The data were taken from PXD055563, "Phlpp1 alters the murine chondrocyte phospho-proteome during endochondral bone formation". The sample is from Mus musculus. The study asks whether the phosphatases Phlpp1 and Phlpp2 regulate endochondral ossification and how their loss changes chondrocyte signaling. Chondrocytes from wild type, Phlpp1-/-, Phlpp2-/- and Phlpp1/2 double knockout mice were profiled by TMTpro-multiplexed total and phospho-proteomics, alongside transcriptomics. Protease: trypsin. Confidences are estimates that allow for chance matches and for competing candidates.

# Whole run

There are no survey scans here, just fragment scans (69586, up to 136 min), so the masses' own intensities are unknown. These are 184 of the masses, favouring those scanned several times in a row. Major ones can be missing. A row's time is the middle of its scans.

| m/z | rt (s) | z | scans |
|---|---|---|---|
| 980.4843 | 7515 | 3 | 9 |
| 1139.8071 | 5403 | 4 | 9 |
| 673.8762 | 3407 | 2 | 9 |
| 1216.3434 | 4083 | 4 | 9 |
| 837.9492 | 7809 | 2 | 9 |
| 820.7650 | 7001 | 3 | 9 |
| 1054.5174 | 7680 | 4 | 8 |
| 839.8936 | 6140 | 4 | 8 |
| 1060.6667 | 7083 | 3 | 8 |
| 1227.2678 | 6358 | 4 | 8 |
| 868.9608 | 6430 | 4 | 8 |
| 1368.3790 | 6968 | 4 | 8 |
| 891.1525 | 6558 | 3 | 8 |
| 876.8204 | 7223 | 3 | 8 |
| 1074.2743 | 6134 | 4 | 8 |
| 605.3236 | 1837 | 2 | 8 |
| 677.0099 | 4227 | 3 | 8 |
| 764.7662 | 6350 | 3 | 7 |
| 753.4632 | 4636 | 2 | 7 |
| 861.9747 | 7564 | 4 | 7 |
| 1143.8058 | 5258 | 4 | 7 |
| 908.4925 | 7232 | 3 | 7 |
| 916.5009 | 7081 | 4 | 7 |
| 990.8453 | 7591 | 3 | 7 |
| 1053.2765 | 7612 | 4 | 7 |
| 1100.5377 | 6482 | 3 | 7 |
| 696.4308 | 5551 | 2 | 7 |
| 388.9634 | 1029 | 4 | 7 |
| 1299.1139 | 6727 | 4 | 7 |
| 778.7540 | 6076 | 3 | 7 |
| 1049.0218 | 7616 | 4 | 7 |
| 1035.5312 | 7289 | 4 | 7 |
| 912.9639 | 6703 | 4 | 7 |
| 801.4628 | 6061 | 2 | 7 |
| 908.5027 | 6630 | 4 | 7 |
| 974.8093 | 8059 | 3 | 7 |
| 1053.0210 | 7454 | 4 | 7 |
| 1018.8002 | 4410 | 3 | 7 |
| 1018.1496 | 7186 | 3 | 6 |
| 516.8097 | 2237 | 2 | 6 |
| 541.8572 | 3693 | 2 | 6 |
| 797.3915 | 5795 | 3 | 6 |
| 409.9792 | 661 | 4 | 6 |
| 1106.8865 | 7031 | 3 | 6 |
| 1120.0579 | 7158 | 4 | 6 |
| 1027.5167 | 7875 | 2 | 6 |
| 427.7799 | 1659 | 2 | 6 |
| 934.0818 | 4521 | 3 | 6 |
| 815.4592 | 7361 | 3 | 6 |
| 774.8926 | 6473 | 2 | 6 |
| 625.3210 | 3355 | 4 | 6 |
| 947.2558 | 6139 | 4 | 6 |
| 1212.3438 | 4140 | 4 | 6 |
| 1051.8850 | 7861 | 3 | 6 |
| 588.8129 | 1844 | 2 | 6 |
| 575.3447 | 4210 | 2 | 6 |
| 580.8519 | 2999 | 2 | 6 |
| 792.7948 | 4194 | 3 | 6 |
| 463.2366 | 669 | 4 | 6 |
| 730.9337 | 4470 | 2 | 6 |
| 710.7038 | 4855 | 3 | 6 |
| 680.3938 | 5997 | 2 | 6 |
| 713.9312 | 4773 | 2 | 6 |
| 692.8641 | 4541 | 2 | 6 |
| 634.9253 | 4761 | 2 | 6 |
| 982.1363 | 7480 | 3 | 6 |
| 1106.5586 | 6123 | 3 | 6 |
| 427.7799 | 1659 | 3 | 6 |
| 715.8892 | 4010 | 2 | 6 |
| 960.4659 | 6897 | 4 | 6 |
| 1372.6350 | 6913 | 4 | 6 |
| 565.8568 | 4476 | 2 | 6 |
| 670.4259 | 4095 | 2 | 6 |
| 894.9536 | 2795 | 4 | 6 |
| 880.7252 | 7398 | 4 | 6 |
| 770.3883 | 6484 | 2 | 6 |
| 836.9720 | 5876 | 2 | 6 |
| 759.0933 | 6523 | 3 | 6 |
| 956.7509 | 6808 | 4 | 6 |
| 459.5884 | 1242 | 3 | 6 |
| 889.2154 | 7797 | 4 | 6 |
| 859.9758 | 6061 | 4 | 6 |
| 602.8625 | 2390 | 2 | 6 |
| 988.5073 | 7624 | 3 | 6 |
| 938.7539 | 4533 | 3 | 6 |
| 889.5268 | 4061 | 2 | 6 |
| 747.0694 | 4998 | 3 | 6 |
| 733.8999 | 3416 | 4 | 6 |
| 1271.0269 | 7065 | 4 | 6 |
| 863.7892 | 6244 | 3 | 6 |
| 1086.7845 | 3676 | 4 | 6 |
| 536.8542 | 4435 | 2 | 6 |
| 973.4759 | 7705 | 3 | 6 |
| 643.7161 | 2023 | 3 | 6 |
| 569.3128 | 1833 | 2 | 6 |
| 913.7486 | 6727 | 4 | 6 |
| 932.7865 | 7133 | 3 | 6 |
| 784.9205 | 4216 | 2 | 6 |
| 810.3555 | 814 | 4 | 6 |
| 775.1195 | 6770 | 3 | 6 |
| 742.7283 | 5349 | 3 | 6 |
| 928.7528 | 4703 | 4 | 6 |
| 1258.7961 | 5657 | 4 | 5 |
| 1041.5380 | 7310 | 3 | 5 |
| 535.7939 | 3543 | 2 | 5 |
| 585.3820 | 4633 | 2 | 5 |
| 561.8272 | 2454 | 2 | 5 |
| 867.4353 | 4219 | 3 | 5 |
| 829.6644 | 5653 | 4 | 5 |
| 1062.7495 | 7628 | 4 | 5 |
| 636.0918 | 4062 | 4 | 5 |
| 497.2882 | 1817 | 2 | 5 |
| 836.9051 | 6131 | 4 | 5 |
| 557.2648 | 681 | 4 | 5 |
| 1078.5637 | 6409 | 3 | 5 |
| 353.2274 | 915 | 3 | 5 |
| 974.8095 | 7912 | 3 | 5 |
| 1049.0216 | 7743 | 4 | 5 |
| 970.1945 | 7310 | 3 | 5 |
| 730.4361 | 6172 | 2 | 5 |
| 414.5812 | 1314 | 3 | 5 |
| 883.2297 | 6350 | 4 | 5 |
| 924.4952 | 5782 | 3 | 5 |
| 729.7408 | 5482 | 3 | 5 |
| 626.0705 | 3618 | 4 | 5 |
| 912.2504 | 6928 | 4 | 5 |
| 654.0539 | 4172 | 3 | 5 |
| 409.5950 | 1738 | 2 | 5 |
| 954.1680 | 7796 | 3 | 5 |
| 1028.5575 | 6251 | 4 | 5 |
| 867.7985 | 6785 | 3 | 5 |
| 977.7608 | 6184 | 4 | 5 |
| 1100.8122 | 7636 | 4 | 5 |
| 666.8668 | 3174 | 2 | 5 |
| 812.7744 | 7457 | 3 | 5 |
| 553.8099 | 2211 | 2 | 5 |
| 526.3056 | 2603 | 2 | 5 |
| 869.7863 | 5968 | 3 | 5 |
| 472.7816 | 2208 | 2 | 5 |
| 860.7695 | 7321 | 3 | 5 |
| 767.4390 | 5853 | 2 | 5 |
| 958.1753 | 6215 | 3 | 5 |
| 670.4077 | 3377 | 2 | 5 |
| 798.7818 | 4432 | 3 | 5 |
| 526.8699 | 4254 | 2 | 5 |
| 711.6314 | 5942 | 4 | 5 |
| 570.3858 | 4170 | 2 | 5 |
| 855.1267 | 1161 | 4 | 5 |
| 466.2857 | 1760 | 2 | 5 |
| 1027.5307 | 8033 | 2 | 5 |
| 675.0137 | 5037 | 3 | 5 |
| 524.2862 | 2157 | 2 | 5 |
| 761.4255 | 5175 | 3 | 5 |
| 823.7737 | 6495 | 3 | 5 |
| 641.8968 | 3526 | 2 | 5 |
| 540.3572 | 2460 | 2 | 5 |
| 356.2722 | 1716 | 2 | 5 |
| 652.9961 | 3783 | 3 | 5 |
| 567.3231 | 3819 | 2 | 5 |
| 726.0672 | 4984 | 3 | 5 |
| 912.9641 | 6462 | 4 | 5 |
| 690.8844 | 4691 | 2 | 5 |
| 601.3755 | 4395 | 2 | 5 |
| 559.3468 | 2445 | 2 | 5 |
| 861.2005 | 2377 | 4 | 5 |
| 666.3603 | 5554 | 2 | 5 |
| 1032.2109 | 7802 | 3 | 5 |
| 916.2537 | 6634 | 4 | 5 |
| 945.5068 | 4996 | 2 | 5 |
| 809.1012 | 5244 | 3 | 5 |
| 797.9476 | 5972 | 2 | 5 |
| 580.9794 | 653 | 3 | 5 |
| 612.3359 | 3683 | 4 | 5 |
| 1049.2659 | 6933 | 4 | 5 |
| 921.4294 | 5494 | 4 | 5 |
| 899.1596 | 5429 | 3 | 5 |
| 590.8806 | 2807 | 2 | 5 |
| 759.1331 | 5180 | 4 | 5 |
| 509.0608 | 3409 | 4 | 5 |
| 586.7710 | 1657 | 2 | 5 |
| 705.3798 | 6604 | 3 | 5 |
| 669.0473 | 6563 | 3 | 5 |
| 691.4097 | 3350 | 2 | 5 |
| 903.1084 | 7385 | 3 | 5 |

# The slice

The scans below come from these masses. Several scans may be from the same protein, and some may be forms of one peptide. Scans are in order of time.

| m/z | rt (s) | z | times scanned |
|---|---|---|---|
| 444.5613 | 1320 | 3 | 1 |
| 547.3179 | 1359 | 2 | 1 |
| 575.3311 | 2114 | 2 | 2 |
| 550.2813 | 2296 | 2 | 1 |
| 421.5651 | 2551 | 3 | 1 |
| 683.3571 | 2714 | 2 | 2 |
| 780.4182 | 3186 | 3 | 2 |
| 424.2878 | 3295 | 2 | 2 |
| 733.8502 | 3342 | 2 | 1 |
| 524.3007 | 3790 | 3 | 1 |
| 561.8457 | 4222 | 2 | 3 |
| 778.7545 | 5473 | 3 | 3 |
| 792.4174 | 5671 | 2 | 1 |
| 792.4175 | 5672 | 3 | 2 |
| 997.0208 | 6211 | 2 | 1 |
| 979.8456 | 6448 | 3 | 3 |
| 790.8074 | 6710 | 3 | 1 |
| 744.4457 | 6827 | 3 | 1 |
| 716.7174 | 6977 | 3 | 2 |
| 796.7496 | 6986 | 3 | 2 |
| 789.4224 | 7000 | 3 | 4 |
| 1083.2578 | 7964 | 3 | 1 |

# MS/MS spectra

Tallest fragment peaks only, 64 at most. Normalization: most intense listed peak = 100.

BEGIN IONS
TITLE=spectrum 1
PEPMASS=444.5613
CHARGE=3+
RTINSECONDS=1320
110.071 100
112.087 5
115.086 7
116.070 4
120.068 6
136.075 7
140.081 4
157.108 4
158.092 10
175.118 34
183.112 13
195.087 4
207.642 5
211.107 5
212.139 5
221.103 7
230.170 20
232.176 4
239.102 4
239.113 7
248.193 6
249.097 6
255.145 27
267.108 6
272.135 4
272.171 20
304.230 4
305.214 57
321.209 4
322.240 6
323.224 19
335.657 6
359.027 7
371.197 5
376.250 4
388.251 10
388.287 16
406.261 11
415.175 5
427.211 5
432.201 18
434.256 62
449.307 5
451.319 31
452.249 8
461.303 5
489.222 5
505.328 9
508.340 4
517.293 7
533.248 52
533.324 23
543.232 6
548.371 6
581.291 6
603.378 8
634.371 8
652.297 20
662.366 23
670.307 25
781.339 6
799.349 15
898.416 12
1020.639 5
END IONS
Possible peptides:
1. (tmtpro)-EVEHTC(cam)PR	0.99
What each peak is: 110.07 is immonium H; 112.09 is immonium R-NH3; 157.11 is y1-H2O; 158.09 is y1-NH3; 175.12 is y1; 221.10 is internal-HT-H2O; 239.11 is internal-HT; 249.10 is internal-EH-H2O; 255.15 is y2-NH3; 267.11 is internal-EH; 272.17 is y2; 305.21 is cleaved tag; 335.66 is y5²⁺; 406.26 is a1; 415.18 is y3-NH3; 432.20 is y3; 434.26 is b1; 505.33 is a2; 533.25 is y4; 533.32 is b2; 634.37 is a3; 652.30 is y5-H2O; 662.37 is b3; 670.31 is y5; 781.34 is y6-H2O; 799.35 is y6; 898.42 is y7

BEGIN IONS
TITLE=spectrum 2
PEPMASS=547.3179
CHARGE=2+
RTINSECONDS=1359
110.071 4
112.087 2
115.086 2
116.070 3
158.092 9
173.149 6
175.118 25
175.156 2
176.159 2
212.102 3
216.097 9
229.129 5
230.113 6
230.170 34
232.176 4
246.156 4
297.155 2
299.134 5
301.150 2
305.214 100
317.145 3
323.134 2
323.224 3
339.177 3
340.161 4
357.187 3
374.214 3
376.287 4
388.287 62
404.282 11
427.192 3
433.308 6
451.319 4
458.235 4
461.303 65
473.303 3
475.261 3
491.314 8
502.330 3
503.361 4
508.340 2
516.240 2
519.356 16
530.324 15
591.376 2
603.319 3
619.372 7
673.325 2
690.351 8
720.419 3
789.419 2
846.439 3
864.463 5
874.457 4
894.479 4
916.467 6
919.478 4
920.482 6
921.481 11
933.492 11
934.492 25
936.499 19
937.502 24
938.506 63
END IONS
Possible peptides:
1. (tmtpro)-VSQTQAR	0.99
What each peak is: 112.09 is immonium R-NH3; 158.09 is y1-NH3; 175.12 is y1; 229.13 is y2-NH3; 246.16 is y2; 305.21 is cleaved tag; 357.19 is y3-NH3; 374.21 is y3; 376.29 is a1; 404.28 is b1; 458.24 is y4-NH3; 473.30 is b2-H2O; 475.26 is y4; 491.31 is b2; 591.38 is a3; 603.32 is y5; 619.37 is b3; 673.33 is y6-NH3; 690.35 is y6; 720.42 is b4

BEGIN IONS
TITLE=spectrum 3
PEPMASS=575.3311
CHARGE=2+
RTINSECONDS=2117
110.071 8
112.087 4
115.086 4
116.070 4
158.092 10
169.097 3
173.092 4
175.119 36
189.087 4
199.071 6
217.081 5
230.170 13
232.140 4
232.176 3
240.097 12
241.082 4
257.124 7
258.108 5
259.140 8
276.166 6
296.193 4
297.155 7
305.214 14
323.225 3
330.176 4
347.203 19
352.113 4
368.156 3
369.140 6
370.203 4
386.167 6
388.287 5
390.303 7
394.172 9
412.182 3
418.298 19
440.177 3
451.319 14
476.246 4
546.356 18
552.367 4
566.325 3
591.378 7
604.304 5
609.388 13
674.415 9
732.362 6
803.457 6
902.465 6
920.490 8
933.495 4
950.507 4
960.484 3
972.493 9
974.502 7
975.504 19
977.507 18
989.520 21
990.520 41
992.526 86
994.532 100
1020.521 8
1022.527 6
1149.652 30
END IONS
Possible peptides:
1. (tmtpro)-LQQEATR	0.99
What each peak is: 112.09 is immonium R-NH3; 158.09 is y1-NH3; 175.12 is y1; 259.14 is y2-NH3; 276.17 is y2; 305.21 is cleaved tag; 330.18 is y3-NH3; 347.20 is y3; 368.16 is internal-QQE-H2O; 386.17 is internal-QQE; 390.30 is a1; 418.30 is b1; 476.25 is y4; 546.36 is b2; 566.33 is parent-H2O²⁺; 604.30 is y5; 674.42 is b3; 732.36 is y6; 803.46 is b4; 1149.65 is parent

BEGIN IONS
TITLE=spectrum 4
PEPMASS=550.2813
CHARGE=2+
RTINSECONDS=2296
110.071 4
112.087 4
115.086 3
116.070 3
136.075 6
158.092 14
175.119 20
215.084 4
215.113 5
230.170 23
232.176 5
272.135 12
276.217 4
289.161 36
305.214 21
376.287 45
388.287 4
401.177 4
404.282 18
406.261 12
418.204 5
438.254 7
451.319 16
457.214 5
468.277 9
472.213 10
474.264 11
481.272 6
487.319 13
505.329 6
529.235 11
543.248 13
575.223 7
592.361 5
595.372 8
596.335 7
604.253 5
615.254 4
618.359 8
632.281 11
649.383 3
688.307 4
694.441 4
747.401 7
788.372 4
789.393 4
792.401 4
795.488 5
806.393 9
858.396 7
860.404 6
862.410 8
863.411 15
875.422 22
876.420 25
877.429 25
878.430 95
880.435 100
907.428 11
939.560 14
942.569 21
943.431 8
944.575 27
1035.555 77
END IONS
Possible peptides:
1. (tmtpro)-VM(ox)MEGGR	0.60
2. (tmtpro)-VMM(ox)EGGR	0.35
What each peak is, assuming the first: 112.09 is immonium R-NH3; 158.09 is y1-NH3; 175.12 is y1; 215.11 is y2-NH3; 272.14 is y3-NH3; 289.16 is y3; 305.21 is cleaved tag; 376.29 is a1; 401.18 is y4-NH3; 404.28 is b1; 418.20 is y4; 487.32 is b2-CH4SO; 618.36 is b3-CH4SO; 632.28 is y6-CH4SO; 747.40 is b4-CH4SO; 907.43 is b6-H2O

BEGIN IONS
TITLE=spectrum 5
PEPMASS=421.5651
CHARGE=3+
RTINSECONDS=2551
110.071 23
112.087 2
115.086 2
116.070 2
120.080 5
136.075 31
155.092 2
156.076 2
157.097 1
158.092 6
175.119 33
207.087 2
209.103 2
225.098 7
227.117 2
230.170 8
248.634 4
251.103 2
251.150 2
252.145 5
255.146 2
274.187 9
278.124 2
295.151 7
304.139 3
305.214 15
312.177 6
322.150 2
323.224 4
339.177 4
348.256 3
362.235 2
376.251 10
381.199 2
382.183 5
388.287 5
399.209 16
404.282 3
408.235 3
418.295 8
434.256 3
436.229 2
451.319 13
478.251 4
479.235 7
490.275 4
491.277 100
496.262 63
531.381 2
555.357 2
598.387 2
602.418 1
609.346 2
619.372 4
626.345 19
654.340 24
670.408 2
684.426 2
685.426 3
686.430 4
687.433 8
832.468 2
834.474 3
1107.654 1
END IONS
Possible peptides:
1. (tmtpro)-ADYIPSHR	0.99
What each peak is: 110.07 is immonium H; 112.09 is immonium R-NH3; 136.08 is immonium Y; 158.09 is y1-NH3; 175.12 is y1; 207.09 is internal-SH-H2O; 225.10 is internal-SH; 248.63 is y4²⁺; 295.15 is y2-NH3; 304.14 is internal-PSH-H2O; 305.21 is cleaved tag; 312.18 is y2; 322.15 is internal-PSH; 348.26 is a1; 376.25 is b1; 381.20 is y3-H2O; 382.18 is y3-NH3; 399.21 is y3; 478.25 is y4-H2O; 479.24 is y4-NH3; 491.28 is b2; 496.26 is y4; 609.35 is y5; 626.35 is a3; 654.34 is b3

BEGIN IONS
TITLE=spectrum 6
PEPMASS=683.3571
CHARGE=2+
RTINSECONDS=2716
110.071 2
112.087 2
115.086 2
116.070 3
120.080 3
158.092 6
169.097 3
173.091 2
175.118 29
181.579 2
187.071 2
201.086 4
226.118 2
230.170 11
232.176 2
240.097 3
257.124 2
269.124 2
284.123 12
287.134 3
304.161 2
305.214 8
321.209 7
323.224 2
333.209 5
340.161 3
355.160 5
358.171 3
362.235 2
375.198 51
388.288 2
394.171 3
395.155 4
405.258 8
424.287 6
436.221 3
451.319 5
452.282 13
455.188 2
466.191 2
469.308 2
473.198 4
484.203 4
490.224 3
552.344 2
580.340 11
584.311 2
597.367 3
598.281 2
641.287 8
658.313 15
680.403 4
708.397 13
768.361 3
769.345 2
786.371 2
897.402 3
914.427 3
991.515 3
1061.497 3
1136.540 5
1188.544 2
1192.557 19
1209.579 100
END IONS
Possible peptides:
1. (tmtpro)-FQQPADAER	0.99
What each peak is: 112.09 is immonium R-NH3; 120.08 is immonium F; 158.09 is y1-NH3; 169.10 is internal-PA; 173.09 is internal-AE-CO; 175.12 is y1; 187.07 is internal-AD; 201.09 is internal-AE; 226.12 is internal-QP; 257.12 is internal-QQ; 284.12 is internal-PAD; 287.13 is y2-NH3; 304.16 is y2; 305.21 is cleaved tag; 355.16 is internal-PADA; 358.17 is y3-NH3; 375.20 is y3; 424.29 is a1; 452.28 is b1; 473.20 is y4-NH3; 484.20 is internal-PADAE; 490.22 is y4; 552.34 is a2; 580.34 is b2; 641.29 is y6-NH3; 658.31 is y6; 680.40 is a3; 708.40 is b3; 768.36 is y7-H2O; 769.35 is y7-NH3; 786.37 is y7; 897.40 is y8-NH3; 914.43 is y8; 991.52 is b6

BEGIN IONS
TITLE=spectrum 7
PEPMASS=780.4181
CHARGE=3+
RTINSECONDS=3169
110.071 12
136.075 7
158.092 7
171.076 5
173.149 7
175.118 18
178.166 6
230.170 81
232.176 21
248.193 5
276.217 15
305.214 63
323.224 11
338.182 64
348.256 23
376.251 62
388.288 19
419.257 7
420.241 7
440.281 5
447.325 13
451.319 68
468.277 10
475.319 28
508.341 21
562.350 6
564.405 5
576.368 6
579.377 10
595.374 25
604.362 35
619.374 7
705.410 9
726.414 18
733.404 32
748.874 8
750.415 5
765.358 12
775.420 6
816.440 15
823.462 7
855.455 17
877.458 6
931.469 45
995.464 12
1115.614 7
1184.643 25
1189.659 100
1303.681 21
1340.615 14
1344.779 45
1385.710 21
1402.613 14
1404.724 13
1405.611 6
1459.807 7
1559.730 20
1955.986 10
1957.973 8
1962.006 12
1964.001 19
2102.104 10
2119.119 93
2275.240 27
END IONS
Possible peptides:
1. (tmtpro)-AVEEM(ox)N(deam)GK(tmtpro)EMSGK(tmtpro)	0.99
What each peak is: 305.21 is cleaved tag; 348.26 is a1; 376.25 is b1; 447.33 is a2; 451.32 is y1; 475.32 is b2; 508.34 is y2; 576.37 is a3; 595.37 is y3; 604.36 is b3; 619.37 is internal-GK(tmtpro)E; 705.41 is a4; 726.41 is y4; 733.40 is b4; 750.42 is internal-GK(tmtpro)EM; 816.44 is b5-CH4SO; 855.46 is y5; 931.47 is b6-CH4SO; 995.46 is b6; 1344.78 is y7; 1459.81 is y8; 1964.00 is y12

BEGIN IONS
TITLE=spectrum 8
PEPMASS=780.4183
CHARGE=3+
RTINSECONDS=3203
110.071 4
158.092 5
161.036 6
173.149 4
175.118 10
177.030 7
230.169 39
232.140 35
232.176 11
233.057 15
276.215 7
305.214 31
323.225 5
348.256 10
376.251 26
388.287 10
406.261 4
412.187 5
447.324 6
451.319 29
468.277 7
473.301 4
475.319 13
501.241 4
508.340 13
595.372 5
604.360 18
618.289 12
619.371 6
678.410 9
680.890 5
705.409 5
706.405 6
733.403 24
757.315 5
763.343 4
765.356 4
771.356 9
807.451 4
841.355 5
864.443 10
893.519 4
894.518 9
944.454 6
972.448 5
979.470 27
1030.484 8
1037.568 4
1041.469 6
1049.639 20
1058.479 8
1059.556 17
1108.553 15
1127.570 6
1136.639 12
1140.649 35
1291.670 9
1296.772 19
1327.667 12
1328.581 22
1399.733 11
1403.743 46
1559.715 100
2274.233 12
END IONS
Same precursor as scan 7. A modification may sit on another residue here, which would move the fragments between the two sites. Recurring here: scan 7's b1, b2, b3, b4, y1, y2 and y3.
Possible peptides:
1. (tmtpro)-AVEEMN(deam)GK(tmtpro)EM(ox)SGK(tmtpro)	0.90
What each peak is: 305.21 is cleaved tag; 348.26 is a1; 376.25 is b1; 447.32 is a2; 451.32 is y1; 475.32 is b2; 508.34 is y2; 595.37 is y3; 604.36 is b3; 619.37 is internal-GK(tmtpro)E; 678.41 is y4-CH4SO; 680.89 is y7²⁺; 705.41 is a4; 733.40 is b4; 807.45 is y5-CH4SO; 864.44 is b5; 979.47 is b6; 1296.77 is y7-CH4SO

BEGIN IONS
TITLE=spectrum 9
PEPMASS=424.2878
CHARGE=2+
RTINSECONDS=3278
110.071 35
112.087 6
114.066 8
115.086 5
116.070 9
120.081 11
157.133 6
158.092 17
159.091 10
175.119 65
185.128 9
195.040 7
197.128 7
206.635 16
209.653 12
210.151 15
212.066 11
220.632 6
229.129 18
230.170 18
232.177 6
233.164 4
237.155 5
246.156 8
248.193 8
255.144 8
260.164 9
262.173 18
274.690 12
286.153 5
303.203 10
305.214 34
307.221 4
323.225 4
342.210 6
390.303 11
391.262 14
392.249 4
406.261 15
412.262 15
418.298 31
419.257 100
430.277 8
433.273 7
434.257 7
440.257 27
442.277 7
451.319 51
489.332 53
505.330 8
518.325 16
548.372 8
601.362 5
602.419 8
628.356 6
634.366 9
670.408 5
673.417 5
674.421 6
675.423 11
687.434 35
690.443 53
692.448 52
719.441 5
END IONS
Possible peptides: not identified

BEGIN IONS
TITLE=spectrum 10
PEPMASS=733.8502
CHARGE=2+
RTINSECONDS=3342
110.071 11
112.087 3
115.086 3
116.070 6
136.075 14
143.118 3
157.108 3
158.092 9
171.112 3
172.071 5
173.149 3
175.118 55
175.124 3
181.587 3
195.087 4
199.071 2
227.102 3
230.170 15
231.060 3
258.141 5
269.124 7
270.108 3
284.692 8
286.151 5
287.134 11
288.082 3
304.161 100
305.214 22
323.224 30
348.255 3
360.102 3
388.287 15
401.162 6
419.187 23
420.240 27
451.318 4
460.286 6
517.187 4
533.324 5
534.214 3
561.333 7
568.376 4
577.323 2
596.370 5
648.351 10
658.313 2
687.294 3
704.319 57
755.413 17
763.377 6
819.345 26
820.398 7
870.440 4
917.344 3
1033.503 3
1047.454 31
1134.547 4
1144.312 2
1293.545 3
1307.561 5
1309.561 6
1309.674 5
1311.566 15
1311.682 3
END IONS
Possible peptides:
1. (tmtpro)-N(deam)LDDGIDDER	0.99
What each peak is: 112.09 is immonium R-NH3; 143.12 is internal-GI-CO; 157.11 is y1-H2O; 158.09 is y1-NH3; 171.11 is internal-GI; 175.12 is y1; 231.06 is internal-DD; 286.15 is y2-H2O; 287.13 is y2-NH3; 288.08 is internal-DDG; 304.16 is y2; 305.21 is cleaved tag; 360.10 is internal-DDE; 401.16 is internal-LDDG; 419.19 is y3; 420.24 is b1; 517.19 is y4-NH3; 533.32 is b2; 534.21 is y4; 648.35 is b3; 687.29 is y6-NH3; 704.32 is y6; 763.38 is b4; 819.35 is y7; 820.40 is b5; 917.34 is y8-NH3; 1047.45 is y9

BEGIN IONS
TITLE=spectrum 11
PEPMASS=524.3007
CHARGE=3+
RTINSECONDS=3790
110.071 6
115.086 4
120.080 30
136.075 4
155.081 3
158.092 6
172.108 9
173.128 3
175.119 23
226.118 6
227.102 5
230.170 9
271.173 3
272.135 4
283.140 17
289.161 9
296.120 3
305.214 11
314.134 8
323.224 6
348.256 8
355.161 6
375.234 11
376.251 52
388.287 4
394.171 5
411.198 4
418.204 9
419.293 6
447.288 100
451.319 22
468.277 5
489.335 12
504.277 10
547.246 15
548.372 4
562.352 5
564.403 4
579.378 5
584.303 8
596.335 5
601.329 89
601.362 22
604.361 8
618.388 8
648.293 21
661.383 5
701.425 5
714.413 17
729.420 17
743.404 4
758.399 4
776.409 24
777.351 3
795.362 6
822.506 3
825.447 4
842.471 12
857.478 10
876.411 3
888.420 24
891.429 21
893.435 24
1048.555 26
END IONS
Possible peptides:
1. (tmtpro)-AAPGQQLPESLR	0.99
What each peak is: 155.08 is internal-PG; 158.09 is y1-NH3; 175.12 is y1; 226.12 is internal-APG; 227.10 is internal-PE; 271.17 is y2-NH3; 283.14 is internal-PGQ; 305.21 is cleaved tag; 314.13 is internal-PES; 348.26 is a1; 375.23 is y3; 376.25 is b1; 411.20 is internal-PGQQ; 419.29 is a2; 447.29 is b2; 504.28 is y4; 584.30 is y5-NH3; 601.33 is y5; 601.36 is b4; 701.43 is a5; 714.41 is y6; 729.42 is b5; 825.45 is y7-NH3; 842.47 is y7; 857.48 is b6

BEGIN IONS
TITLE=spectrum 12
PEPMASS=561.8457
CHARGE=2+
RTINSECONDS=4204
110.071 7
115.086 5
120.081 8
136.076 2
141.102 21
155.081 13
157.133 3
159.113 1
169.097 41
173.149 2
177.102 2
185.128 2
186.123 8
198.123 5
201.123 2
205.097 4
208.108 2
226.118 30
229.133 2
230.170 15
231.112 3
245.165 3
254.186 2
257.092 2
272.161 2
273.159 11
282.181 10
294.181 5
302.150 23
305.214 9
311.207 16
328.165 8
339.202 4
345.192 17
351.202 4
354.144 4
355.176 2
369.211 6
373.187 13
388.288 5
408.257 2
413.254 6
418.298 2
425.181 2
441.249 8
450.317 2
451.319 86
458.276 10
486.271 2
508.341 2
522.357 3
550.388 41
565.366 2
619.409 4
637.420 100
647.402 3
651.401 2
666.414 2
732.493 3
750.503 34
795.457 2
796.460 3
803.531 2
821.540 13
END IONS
Possible peptides:
1. FGPALSVK(tmtpro)	0.99
What each peak is: 120.08 is immonium F; 141.10 is internal-PA-CO; 155.08 is internal-GP; 157.13 is internal-AL-CO; 169.10 is internal-PA; 177.10 is a2; 185.13 is internal-AL; 201.12 is internal-LS; 205.10 is b2; 226.12 is internal-GPA; 272.16 is internal-ALS; 282.18 is internal-PAL; 302.15 is b3; 305.21 is cleaved tag; 339.20 is internal-GPAL; 345.19 is a4; 355.18 is b4-H2O; 369.21 is internal-PALS; 373.19 is b4; 451.32 is y1; 458.28 is a5; 486.27 is b5; 550.39 is y2; 619.41 is y3-H2O; 637.42 is y3; 732.49 is y4-H2O; 750.50 is y4; 803.53 is y5-H2O; 821.54 is y5

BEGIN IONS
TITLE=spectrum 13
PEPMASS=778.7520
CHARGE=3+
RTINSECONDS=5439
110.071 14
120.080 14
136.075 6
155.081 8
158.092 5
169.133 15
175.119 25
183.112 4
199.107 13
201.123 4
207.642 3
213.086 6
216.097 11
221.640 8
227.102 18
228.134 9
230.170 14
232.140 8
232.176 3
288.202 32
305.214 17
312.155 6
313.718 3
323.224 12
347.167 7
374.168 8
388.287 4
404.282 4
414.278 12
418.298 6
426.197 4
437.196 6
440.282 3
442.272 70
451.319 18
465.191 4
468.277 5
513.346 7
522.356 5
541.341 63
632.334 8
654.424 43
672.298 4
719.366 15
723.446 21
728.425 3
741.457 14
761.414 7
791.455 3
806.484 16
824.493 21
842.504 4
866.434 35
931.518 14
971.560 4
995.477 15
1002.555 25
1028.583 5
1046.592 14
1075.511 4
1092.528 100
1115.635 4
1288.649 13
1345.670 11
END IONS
Possible peptides:
1. (tmtpro)-HVLSTFGPVPEFSGATVER	0.99
What each peak is: 110.07 is immonium H; 120.08 is immonium F; 155.08 is internal-GP; 158.09 is y1-NH3; 175.12 is y1; 183.11 is internal-LS-H2O; 199.11 is internal-PE-CO; 201.12 is internal-LS; 216.10 is internal-SGA; 221.64 is b1²⁺; 227.10 is internal-PE; 305.21 is cleaved tag; 374.17 is internal-PEF; 414.28 is a1; 442.27 is b1; 513.35 is a2; 541.34 is b2; 632.33 is y6; 654.42 is b3; 719.37 is y7; 723.45 is b4-H2O; 741.46 is b4; 824.49 is b5-H2O; 842.50 is b5; 866.43 is y8; 971.56 is b6-H2O; 995.48 is y9; 1028.58 is b7-H2O; 1046.59 is b7; 1075.51 is y10-NH3; 1092.53 is y10; 1288.65 is y12; 1345.67 is y13

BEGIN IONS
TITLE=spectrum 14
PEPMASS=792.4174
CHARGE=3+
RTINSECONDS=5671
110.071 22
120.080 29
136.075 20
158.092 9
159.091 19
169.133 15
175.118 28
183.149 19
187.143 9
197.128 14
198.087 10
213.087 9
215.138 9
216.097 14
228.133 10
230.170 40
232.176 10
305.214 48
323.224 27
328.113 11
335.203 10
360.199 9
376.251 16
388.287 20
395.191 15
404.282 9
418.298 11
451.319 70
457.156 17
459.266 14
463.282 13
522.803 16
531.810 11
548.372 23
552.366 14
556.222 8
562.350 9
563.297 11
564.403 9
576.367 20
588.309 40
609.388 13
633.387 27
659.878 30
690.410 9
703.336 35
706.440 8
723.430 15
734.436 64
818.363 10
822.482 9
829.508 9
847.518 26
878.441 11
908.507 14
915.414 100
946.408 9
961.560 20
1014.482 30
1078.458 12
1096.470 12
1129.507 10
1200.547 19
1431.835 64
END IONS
Possible peptides:
1. (tmtpro)-ASLGTLNTLADVPDDEVQGR	0.99
What each peak is: 158.09 is y1-NH3; 169.13 is internal-VP-CO; 175.12 is y1; 187.14 is internal-TL-CO; 197.13 is internal-VP; 198.09 is internal-NT-H2O; 213.09 is internal-PD; 215.14 is internal-TL; 216.10 is internal-NT; 228.13 is internal-LN; 305.21 is cleaved tag; 328.11 is internal-PDD; 360.20 is y3; 376.25 is b1; 457.16 is internal-PDDE; 459.27 is y4; 463.28 is b2; 548.37 is a3; 556.22 is internal-PDDEV; 576.37 is b3; 588.31 is y5; 633.39 is b4; 703.34 is y6; 706.44 is a5; 734.44 is b5; 818.36 is y7; 829.51 is b6-H2O; 847.52 is b6; 915.41 is y8; 961.56 is b7; 1014.48 is y9; 1129.51 is y10; 1200.55 is y11

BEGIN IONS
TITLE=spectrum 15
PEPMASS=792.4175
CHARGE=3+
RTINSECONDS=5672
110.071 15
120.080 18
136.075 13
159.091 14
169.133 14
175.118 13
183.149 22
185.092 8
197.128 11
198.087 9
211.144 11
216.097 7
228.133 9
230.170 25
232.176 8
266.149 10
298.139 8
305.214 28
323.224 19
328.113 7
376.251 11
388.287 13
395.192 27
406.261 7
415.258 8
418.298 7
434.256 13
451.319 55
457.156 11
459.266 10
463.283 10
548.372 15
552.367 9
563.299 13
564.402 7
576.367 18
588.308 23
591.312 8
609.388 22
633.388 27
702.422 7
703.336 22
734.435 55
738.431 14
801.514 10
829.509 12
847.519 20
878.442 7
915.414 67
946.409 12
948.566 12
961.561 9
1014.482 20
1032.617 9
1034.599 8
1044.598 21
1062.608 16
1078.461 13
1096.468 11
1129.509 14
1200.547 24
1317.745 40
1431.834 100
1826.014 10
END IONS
The same precursor as scan 14 and at about the same time. Shared peaks include that scan's y1, y4, y5, y6, y8, y9, y10 and y11.
Possible peptides:
1. (tmtpro)-ASLGTLNTLADVPDDEVQGR	0.99
What each peak is: 175.12 is y1; 305.21 is cleaved tag; 328.11 is internal-PDD; 376.25 is b1; 457.16 is internal-PDDE; 459.27 is y4; 463.28 is b2; 548.37 is a3; 576.37 is b3; 588.31 is y5; 633.39 is b4; 703.34 is y6; 734.44 is b5; 829.51 is b6-H2O; 847.52 is b6; 915.41 is y8; 961.56 is b7; 1014.48 is y9; 1044.60 is b8-H2O; 1062.61 is b8; 1129.51 is y10; 1200.55 is y11
Probable second peptide in the scan: (tmtpro)-EEPPK(tmtpro)ELPPAEPVLSPLEGTK(tmtpro), 4+, precursor 793.21. Ions: 451.32 is y1; 552.37 is y2; 563.30 is b2; 609.39 is y3; 738.43 is y4; 948.57 is y6; 1431.83 is b7; 1826.01 is b11

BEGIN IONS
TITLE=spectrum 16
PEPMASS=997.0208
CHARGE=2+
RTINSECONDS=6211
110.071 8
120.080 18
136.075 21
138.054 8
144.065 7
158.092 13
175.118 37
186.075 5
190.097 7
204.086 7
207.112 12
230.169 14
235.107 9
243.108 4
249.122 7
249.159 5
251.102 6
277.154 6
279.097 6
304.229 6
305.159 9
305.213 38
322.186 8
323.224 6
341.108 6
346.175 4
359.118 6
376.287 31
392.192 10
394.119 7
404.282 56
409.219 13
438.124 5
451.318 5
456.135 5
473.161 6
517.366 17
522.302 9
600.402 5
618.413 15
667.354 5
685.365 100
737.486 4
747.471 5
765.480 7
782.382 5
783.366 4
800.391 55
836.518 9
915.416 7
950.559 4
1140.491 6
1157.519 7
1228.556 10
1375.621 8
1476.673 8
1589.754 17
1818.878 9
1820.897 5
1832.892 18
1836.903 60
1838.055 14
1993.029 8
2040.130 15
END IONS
Possible peptides:
1. (tmtpro)-VITFANQDDYISFR	0.99
What each peak is: 120.08 is immonium F; 136.08 is immonium Y; 158.09 is y1-NH3; 175.12 is y1; 207.11 is internal-SF-CO; 235.11 is internal-SF; 243.11 is internal-NQ; 249.12 is internal-TF; 249.16 is internal-YI-CO; 251.10 is internal-DY-CO; 277.15 is internal-YI; 279.10 is internal-DY; 305.16 is y2-NH3; 305.21 is cleaved tag; 322.19 is y2; 359.12 is internal-QDD; 376.29 is a1; 392.19 is y3-NH3; 404.28 is b1; 409.22 is y3; 473.16 is internal-NQDD; 517.37 is b2; 522.30 is y4; 600.40 is b3-H2O; 618.41 is b3; 667.35 is y5-H2O; 685.37 is y5; 737.49 is a4; 747.47 is b4-H2O; 765.48 is b4; 782.38 is y6-H2O; 783.37 is y6-NH3; 800.39 is y6; 836.52 is b5; 915.42 is y7; 950.56 is b6; 1140.49 is y9-NH3; 1157.52 is y9; 1228.56 is y10; 1375.62 is y11; 1476.67 is y12; 1589.75 is y13; 1993.03 is parent

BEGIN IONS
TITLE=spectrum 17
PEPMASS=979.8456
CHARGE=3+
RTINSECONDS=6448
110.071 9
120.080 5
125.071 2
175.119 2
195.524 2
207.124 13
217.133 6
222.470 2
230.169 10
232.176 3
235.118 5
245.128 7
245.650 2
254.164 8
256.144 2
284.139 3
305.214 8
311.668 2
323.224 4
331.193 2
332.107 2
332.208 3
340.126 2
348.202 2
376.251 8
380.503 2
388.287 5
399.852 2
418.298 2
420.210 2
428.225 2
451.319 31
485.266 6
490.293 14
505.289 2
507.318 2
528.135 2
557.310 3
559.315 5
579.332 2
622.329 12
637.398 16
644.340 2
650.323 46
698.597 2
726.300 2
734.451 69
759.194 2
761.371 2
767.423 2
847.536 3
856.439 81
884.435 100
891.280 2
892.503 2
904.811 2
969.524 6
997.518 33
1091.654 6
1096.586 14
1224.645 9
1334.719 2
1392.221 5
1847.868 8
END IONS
Possible peptides:
1. (tmtpro)-ANC(cam)PHIVQFGSTDDPFLPWK(tmtpro)	0.99
What each peak is: 110.07 is immonium H; 120.08 is immonium F; 207.12 is internal-PH-CO; 217.13 is internal-PF-CO; 235.12 is internal-PH; 245.13 is internal-PF; 256.14 is internal-PW-CO; 284.14 is internal-PW; 305.21 is cleaved tag; 332.11 is internal-TDD; 348.20 is internal-PHI; 376.25 is b1; 451.32 is y1; 490.29 is b2; 622.33 is a3; 637.40 is y2; 650.32 is b3; 734.45 is y3; 847.54 is y4; 856.44 is a5; 884.44 is b5; 969.52 is a6; 997.52 is b6; 1091.65 is y6; 1096.59 is b7; 1224.65 is b8

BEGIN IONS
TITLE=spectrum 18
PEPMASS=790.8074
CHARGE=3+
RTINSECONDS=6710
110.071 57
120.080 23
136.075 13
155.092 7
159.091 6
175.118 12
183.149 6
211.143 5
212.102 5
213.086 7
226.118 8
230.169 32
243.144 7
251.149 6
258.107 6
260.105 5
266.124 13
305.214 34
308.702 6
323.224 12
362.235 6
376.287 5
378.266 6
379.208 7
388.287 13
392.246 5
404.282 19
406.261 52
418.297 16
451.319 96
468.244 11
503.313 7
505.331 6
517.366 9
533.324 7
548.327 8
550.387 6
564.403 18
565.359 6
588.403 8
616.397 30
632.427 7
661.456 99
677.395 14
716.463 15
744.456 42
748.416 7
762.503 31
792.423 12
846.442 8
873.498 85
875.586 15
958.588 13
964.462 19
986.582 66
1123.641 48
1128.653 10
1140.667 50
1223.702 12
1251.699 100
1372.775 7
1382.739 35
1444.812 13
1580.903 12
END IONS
Possible peptides:
1. (tmtpro)-TPLQELHQMILTPIK(tmtpro)	0.99
What each peak is: 110.07 is immonium H; 183.15 is internal-PL-CO; 211.14 is internal-PL; 251.15 is internal-LH; 258.11 is internal-QE; 260.11 is internal-QM; 266.12 is internal-HQ; 305.21 is cleaved tag; 378.27 is a1; 379.21 is internal-LHQ; 406.26 is b1; 451.32 is y1; 468.24 is internal-PLQE; 503.31 is b2; 564.40 is y2; 588.40 is a3; 616.40 is b3; 661.46 is y3; 716.46 is a4; 744.46 is b4; 748.42 is b10²⁺; 762.50 is y4; 873.50 is b5; 875.59 is y5; 958.59 is a6; 986.58 is b6; 1123.64 is b7; 1223.70 is a8; 1251.70 is b8; 1382.74 is b9

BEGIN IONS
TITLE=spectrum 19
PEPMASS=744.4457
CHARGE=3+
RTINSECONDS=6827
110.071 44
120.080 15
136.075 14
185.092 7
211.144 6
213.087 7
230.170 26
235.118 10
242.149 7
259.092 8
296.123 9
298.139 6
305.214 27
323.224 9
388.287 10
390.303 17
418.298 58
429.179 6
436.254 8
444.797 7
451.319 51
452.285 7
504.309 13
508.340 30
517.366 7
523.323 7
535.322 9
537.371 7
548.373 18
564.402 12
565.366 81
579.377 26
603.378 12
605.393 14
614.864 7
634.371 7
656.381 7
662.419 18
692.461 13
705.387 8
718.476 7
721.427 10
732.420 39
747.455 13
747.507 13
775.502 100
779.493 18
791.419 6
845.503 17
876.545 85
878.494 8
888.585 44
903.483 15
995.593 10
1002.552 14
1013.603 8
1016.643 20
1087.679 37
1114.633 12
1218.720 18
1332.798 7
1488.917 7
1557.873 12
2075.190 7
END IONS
Possible peptides:
1. (tmtpro)-LFPLIQAMHPSLAGK(tmtpro)	0.99
What each peak is: 110.07 is immonium H; 120.08 is immonium F; 185.09 is internal-PS; 211.14 is internal-PL; 235.12 is internal-HP; 242.15 is internal-IQ; 305.21 is cleaved tag; 390.30 is a1; 418.30 is b1; 451.32 is y1; 452.29 is internal-PLIQ; 508.34 is y2; 523.32 is internal-PLIQA; 537.37 is a2; 565.37 is b2; 579.38 is y3; 662.42 is b3; 692.46 is y4; 747.51 is a4; 775.50 is b4; 779.49 is y5; 876.55 is y6; 888.59 is b5; 995.59 is y7-H2O; 1013.60 is y7; 1016.64 is b6; 1087.68 is b7; 1218.72 is b8

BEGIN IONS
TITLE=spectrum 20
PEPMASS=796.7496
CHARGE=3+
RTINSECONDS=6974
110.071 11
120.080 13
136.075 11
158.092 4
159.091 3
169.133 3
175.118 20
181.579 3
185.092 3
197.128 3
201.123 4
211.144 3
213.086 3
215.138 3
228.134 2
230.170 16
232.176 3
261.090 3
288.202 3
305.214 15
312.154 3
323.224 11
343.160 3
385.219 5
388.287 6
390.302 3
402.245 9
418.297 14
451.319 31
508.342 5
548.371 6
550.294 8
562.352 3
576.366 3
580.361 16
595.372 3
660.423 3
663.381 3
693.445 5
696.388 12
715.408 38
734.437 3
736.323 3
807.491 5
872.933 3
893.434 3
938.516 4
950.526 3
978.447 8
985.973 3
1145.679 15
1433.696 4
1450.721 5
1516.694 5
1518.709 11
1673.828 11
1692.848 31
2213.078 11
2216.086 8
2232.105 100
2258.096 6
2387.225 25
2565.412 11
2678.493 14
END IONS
Possible peptides:
1. (tmtpro)-LYDIEQQQITDALENIR with a sodium ion in place of a proton (+21.982 Da); the site is not settled	0.40
What each peak is: 136.08 is immonium Y; 158.09 is y1-NH3; 175.12 is y1; 288.20 is y2; 305.21 is cleaved tag; 385.22 is y3-NH3; 390.30 is a1; 402.25 is y3; 418.30 is b1; 696.39 is b3; 715.41 is y6; 938.52 is b5; 985.97 is y16²⁺; 1433.70 is y12-NH3; 1450.72 is y12; 1673.83 is b11; 1692.85 is y14

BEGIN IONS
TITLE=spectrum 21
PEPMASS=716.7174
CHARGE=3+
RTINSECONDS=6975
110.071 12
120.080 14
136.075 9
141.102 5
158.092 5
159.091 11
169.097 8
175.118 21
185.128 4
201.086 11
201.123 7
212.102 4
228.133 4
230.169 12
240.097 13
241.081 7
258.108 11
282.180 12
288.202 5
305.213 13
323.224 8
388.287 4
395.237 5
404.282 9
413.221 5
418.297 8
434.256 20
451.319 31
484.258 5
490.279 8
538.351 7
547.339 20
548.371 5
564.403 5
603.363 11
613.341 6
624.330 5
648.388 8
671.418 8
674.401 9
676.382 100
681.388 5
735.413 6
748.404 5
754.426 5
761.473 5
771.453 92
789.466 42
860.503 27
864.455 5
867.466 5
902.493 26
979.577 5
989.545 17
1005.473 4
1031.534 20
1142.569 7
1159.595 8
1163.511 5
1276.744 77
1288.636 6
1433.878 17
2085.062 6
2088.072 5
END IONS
Possible peptides:
1. (tmtpro)-EIEIAEQEMPALMALR	0.99
What each peak is: 141.10 is internal-PA-CO; 158.09 is y1-NH3; 169.10 is internal-PA; 175.12 is y1; 185.13 is internal-IA; 201.09 is internal-AE; 240.10 is internal-EQ-H2O; 258.11 is internal-EQ; 282.18 is internal-PAL; 288.20 is y2; 305.21 is cleaved tag; 413.22 is internal-MPAL; 434.26 is b1; 484.26 is internal-PALMA; 490.28 is y4; 547.34 is b2; 603.36 is y5; 648.39 is a3; 674.40 is y6; 676.38 is b3; 754.43 is y7-NH3; 761.47 is a4; 771.45 is y7; 789.47 is b4; 860.50 is b5; 902.49 is y8; 989.55 is b6; 1031.53 is y9; 1142.57 is y10-NH3; 1159.60 is y10; 1288.64 is y11

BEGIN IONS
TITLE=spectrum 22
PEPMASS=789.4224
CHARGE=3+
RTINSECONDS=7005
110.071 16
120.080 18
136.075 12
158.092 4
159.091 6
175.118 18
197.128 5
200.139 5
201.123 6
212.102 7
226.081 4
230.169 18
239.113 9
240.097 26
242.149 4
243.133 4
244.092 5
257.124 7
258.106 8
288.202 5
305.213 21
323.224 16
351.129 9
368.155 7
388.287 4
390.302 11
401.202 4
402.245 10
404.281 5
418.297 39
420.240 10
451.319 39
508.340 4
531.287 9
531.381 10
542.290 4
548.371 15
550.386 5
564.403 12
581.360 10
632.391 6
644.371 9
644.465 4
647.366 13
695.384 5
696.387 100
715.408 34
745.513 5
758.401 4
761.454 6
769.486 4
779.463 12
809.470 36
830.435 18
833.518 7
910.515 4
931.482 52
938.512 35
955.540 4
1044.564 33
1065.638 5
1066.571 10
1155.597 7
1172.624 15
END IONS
Possible peptides:
1. (tmtpro)-LYDIEQQQITDALENIR	0.99
What each peak is: 136.08 is immonium Y; 158.09 is y1-NH3; 175.12 is y1; 226.08 is internal-EN-H2O; 240.10 is internal-EQ-H2O; 242.15 is internal-QI; 243.13 is internal-IE; 244.09 is internal-EN; 257.12 is internal-QQ; 258.11 is internal-EQ; 288.20 is y2; 305.21 is cleaved tag; 390.30 is a1; 401.20 is internal-ITDA; 402.25 is y3; 418.30 is b1; 531.29 is y4; 581.36 is b2; 644.37 is y5; 696.39 is b3; 715.41 is y6; 809.47 is b4; 830.44 is y7; 910.52 is a5; 931.48 is y8; 938.51 is b5; 1044.56 is y9; 1066.57 is b6; 1155.60 is y10-NH3; 1172.62 is y10

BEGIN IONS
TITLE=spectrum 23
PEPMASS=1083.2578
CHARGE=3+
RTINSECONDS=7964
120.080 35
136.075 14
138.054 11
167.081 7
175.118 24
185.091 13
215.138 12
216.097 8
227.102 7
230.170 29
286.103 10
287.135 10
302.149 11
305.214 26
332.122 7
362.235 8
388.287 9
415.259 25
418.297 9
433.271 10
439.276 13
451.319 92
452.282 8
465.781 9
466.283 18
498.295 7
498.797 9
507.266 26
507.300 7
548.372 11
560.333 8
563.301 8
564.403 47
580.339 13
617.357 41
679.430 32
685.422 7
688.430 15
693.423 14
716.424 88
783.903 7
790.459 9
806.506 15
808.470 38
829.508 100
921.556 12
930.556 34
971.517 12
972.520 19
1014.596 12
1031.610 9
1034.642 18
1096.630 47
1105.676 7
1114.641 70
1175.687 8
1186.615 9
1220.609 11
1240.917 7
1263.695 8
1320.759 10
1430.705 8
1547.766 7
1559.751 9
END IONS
Possible peptides:
1. (tmtpro)-GPTGVITTTMTDSFLTSQALLEDLK(tmtpro)	0.99
What each peak is: 120.08 is immonium F; 215.14 is internal-IT; 216.10 is internal-SQ; 287.14 is internal-SQA; 305.21 is cleaved tag; 362.24 is b1; 451.32 is y1; 560.33 is b3; 564.40 is y2; 617.36 is b4; 679.43 is y3; 688.43 is a5; 716.42 is b5; 790.46 is y4-H2O; 808.47 is y4; 829.51 is b6; 921.56 is y5; 930.56 is b7; 1031.61 is b8; 1034.64 is y6; 1105.68 is y7; 1114.64 is b9-H2O; 1263.70 is b10; 1320.76 is y9

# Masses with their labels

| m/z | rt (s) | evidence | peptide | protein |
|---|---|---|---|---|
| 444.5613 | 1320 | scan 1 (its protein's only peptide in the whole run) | (tmtpro)-EVEHTC(cam)PR | Helz2 (rests on one peptide) |
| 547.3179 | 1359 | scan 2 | (tmtpro)-VSQTQAR | Samd4a |
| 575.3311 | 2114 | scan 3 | (tmtpro)-LQQEATR | Ptpn14 |
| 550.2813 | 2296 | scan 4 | (tmtpro)-VM(ox)MEGGR (site uncertain) | Pabpc1 |
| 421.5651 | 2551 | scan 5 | (tmtpro)-ADYIPSHR | Ptpn14 |
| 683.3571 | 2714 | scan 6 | (tmtpro)-FQQPADAER | Pabpc1 (or a close relative) |
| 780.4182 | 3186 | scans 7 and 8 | (tmtpro)-AVEEM(ox)N(deam)GK(tmtpro)EMSGK(tmtpro) | a variant or close relative of Pabpc1 |
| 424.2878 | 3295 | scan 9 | unassigned | - |
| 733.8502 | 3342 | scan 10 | (tmtpro)-N(deam)LDDGIDDER | Pabpc1 |
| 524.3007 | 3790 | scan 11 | (tmtpro)-AAPGQQLPESLR | Phospho1 |
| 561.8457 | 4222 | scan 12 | FGPALSVK(tmtpro) | Pabpc1 |
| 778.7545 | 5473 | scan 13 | (tmtpro)-HVLSTFGPVPEFSGATVER | Cryl1 |
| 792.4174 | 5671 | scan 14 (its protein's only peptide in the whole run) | (tmtpro)-ASLGTLNTLADVPDDEVQGR | B4galnt2 (rests on one peptide) |
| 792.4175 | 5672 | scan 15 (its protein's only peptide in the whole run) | (tmtpro)-ASLGTLNTLADVPDDEVQGR | B4galnt2 (rests on one peptide) |
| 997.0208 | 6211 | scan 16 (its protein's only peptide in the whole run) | (tmtpro)-VITFANQDDYISFR | Imp4 (rests on one peptide) |
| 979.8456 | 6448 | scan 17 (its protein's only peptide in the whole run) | (tmtpro)-ANC(cam)PHIVQFGSTDDPFLPWK(tmtpro) | Rbbp9 (rests on one peptide) |
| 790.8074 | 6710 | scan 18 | (tmtpro)-TPLQELHQMILTPIK(tmtpro) | Samd4a |
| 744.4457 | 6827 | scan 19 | (tmtpro)-LFPLIQAMHPSLAGK(tmtpro) | Pabpc1 |
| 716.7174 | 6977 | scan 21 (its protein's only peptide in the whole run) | (tmtpro)-EIEIAEQEMPALMALR | Ahcyl2 (rests on one peptide) |
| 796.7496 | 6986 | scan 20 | (tmtpro)-LYDIEQQQITDALENIR, carrying a sodium ion in place of a proton (+21.982 Da) at an undetermined site (only a guess) | Cryl1, if the peptide is right |
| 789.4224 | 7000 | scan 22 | (tmtpro)-LYDIEQQQITDALENIR | Cryl1 |
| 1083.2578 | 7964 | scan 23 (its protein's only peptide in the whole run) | (tmtpro)-GPTGVITTTMTDSFLTSQALLEDLK(tmtpro) | Fdxr (rests on one peptide) |

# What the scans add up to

- Scans 2 and 18: 2 peptides of Protein Smaug homolog 1 (Samd4a, Q8CBY1). These scans cover residues 33-39 and 402-416 of its 711 residues.
- Scans 3 and 5: 2 peptides of Tyrosine-protein phosphatase non-receptor type 14 (Ptpn14, Q62130). These scans cover residues 109-115 and 423-430 of its 1189 residues.
- Scans 4, 6, 7, 8, 10, 12 and 19: 6 peptides of Polyadenylate-binding protein 1 (Pabpc1, P29341) or of its close relatives.
- Scans 13 and 22: 2 peptides of Lambda-crystallin homolog (Cryl1, Q99KP3). These scans cover residues 34-50 and 261-279 of its 319 residues. Scan 20 may belong here too.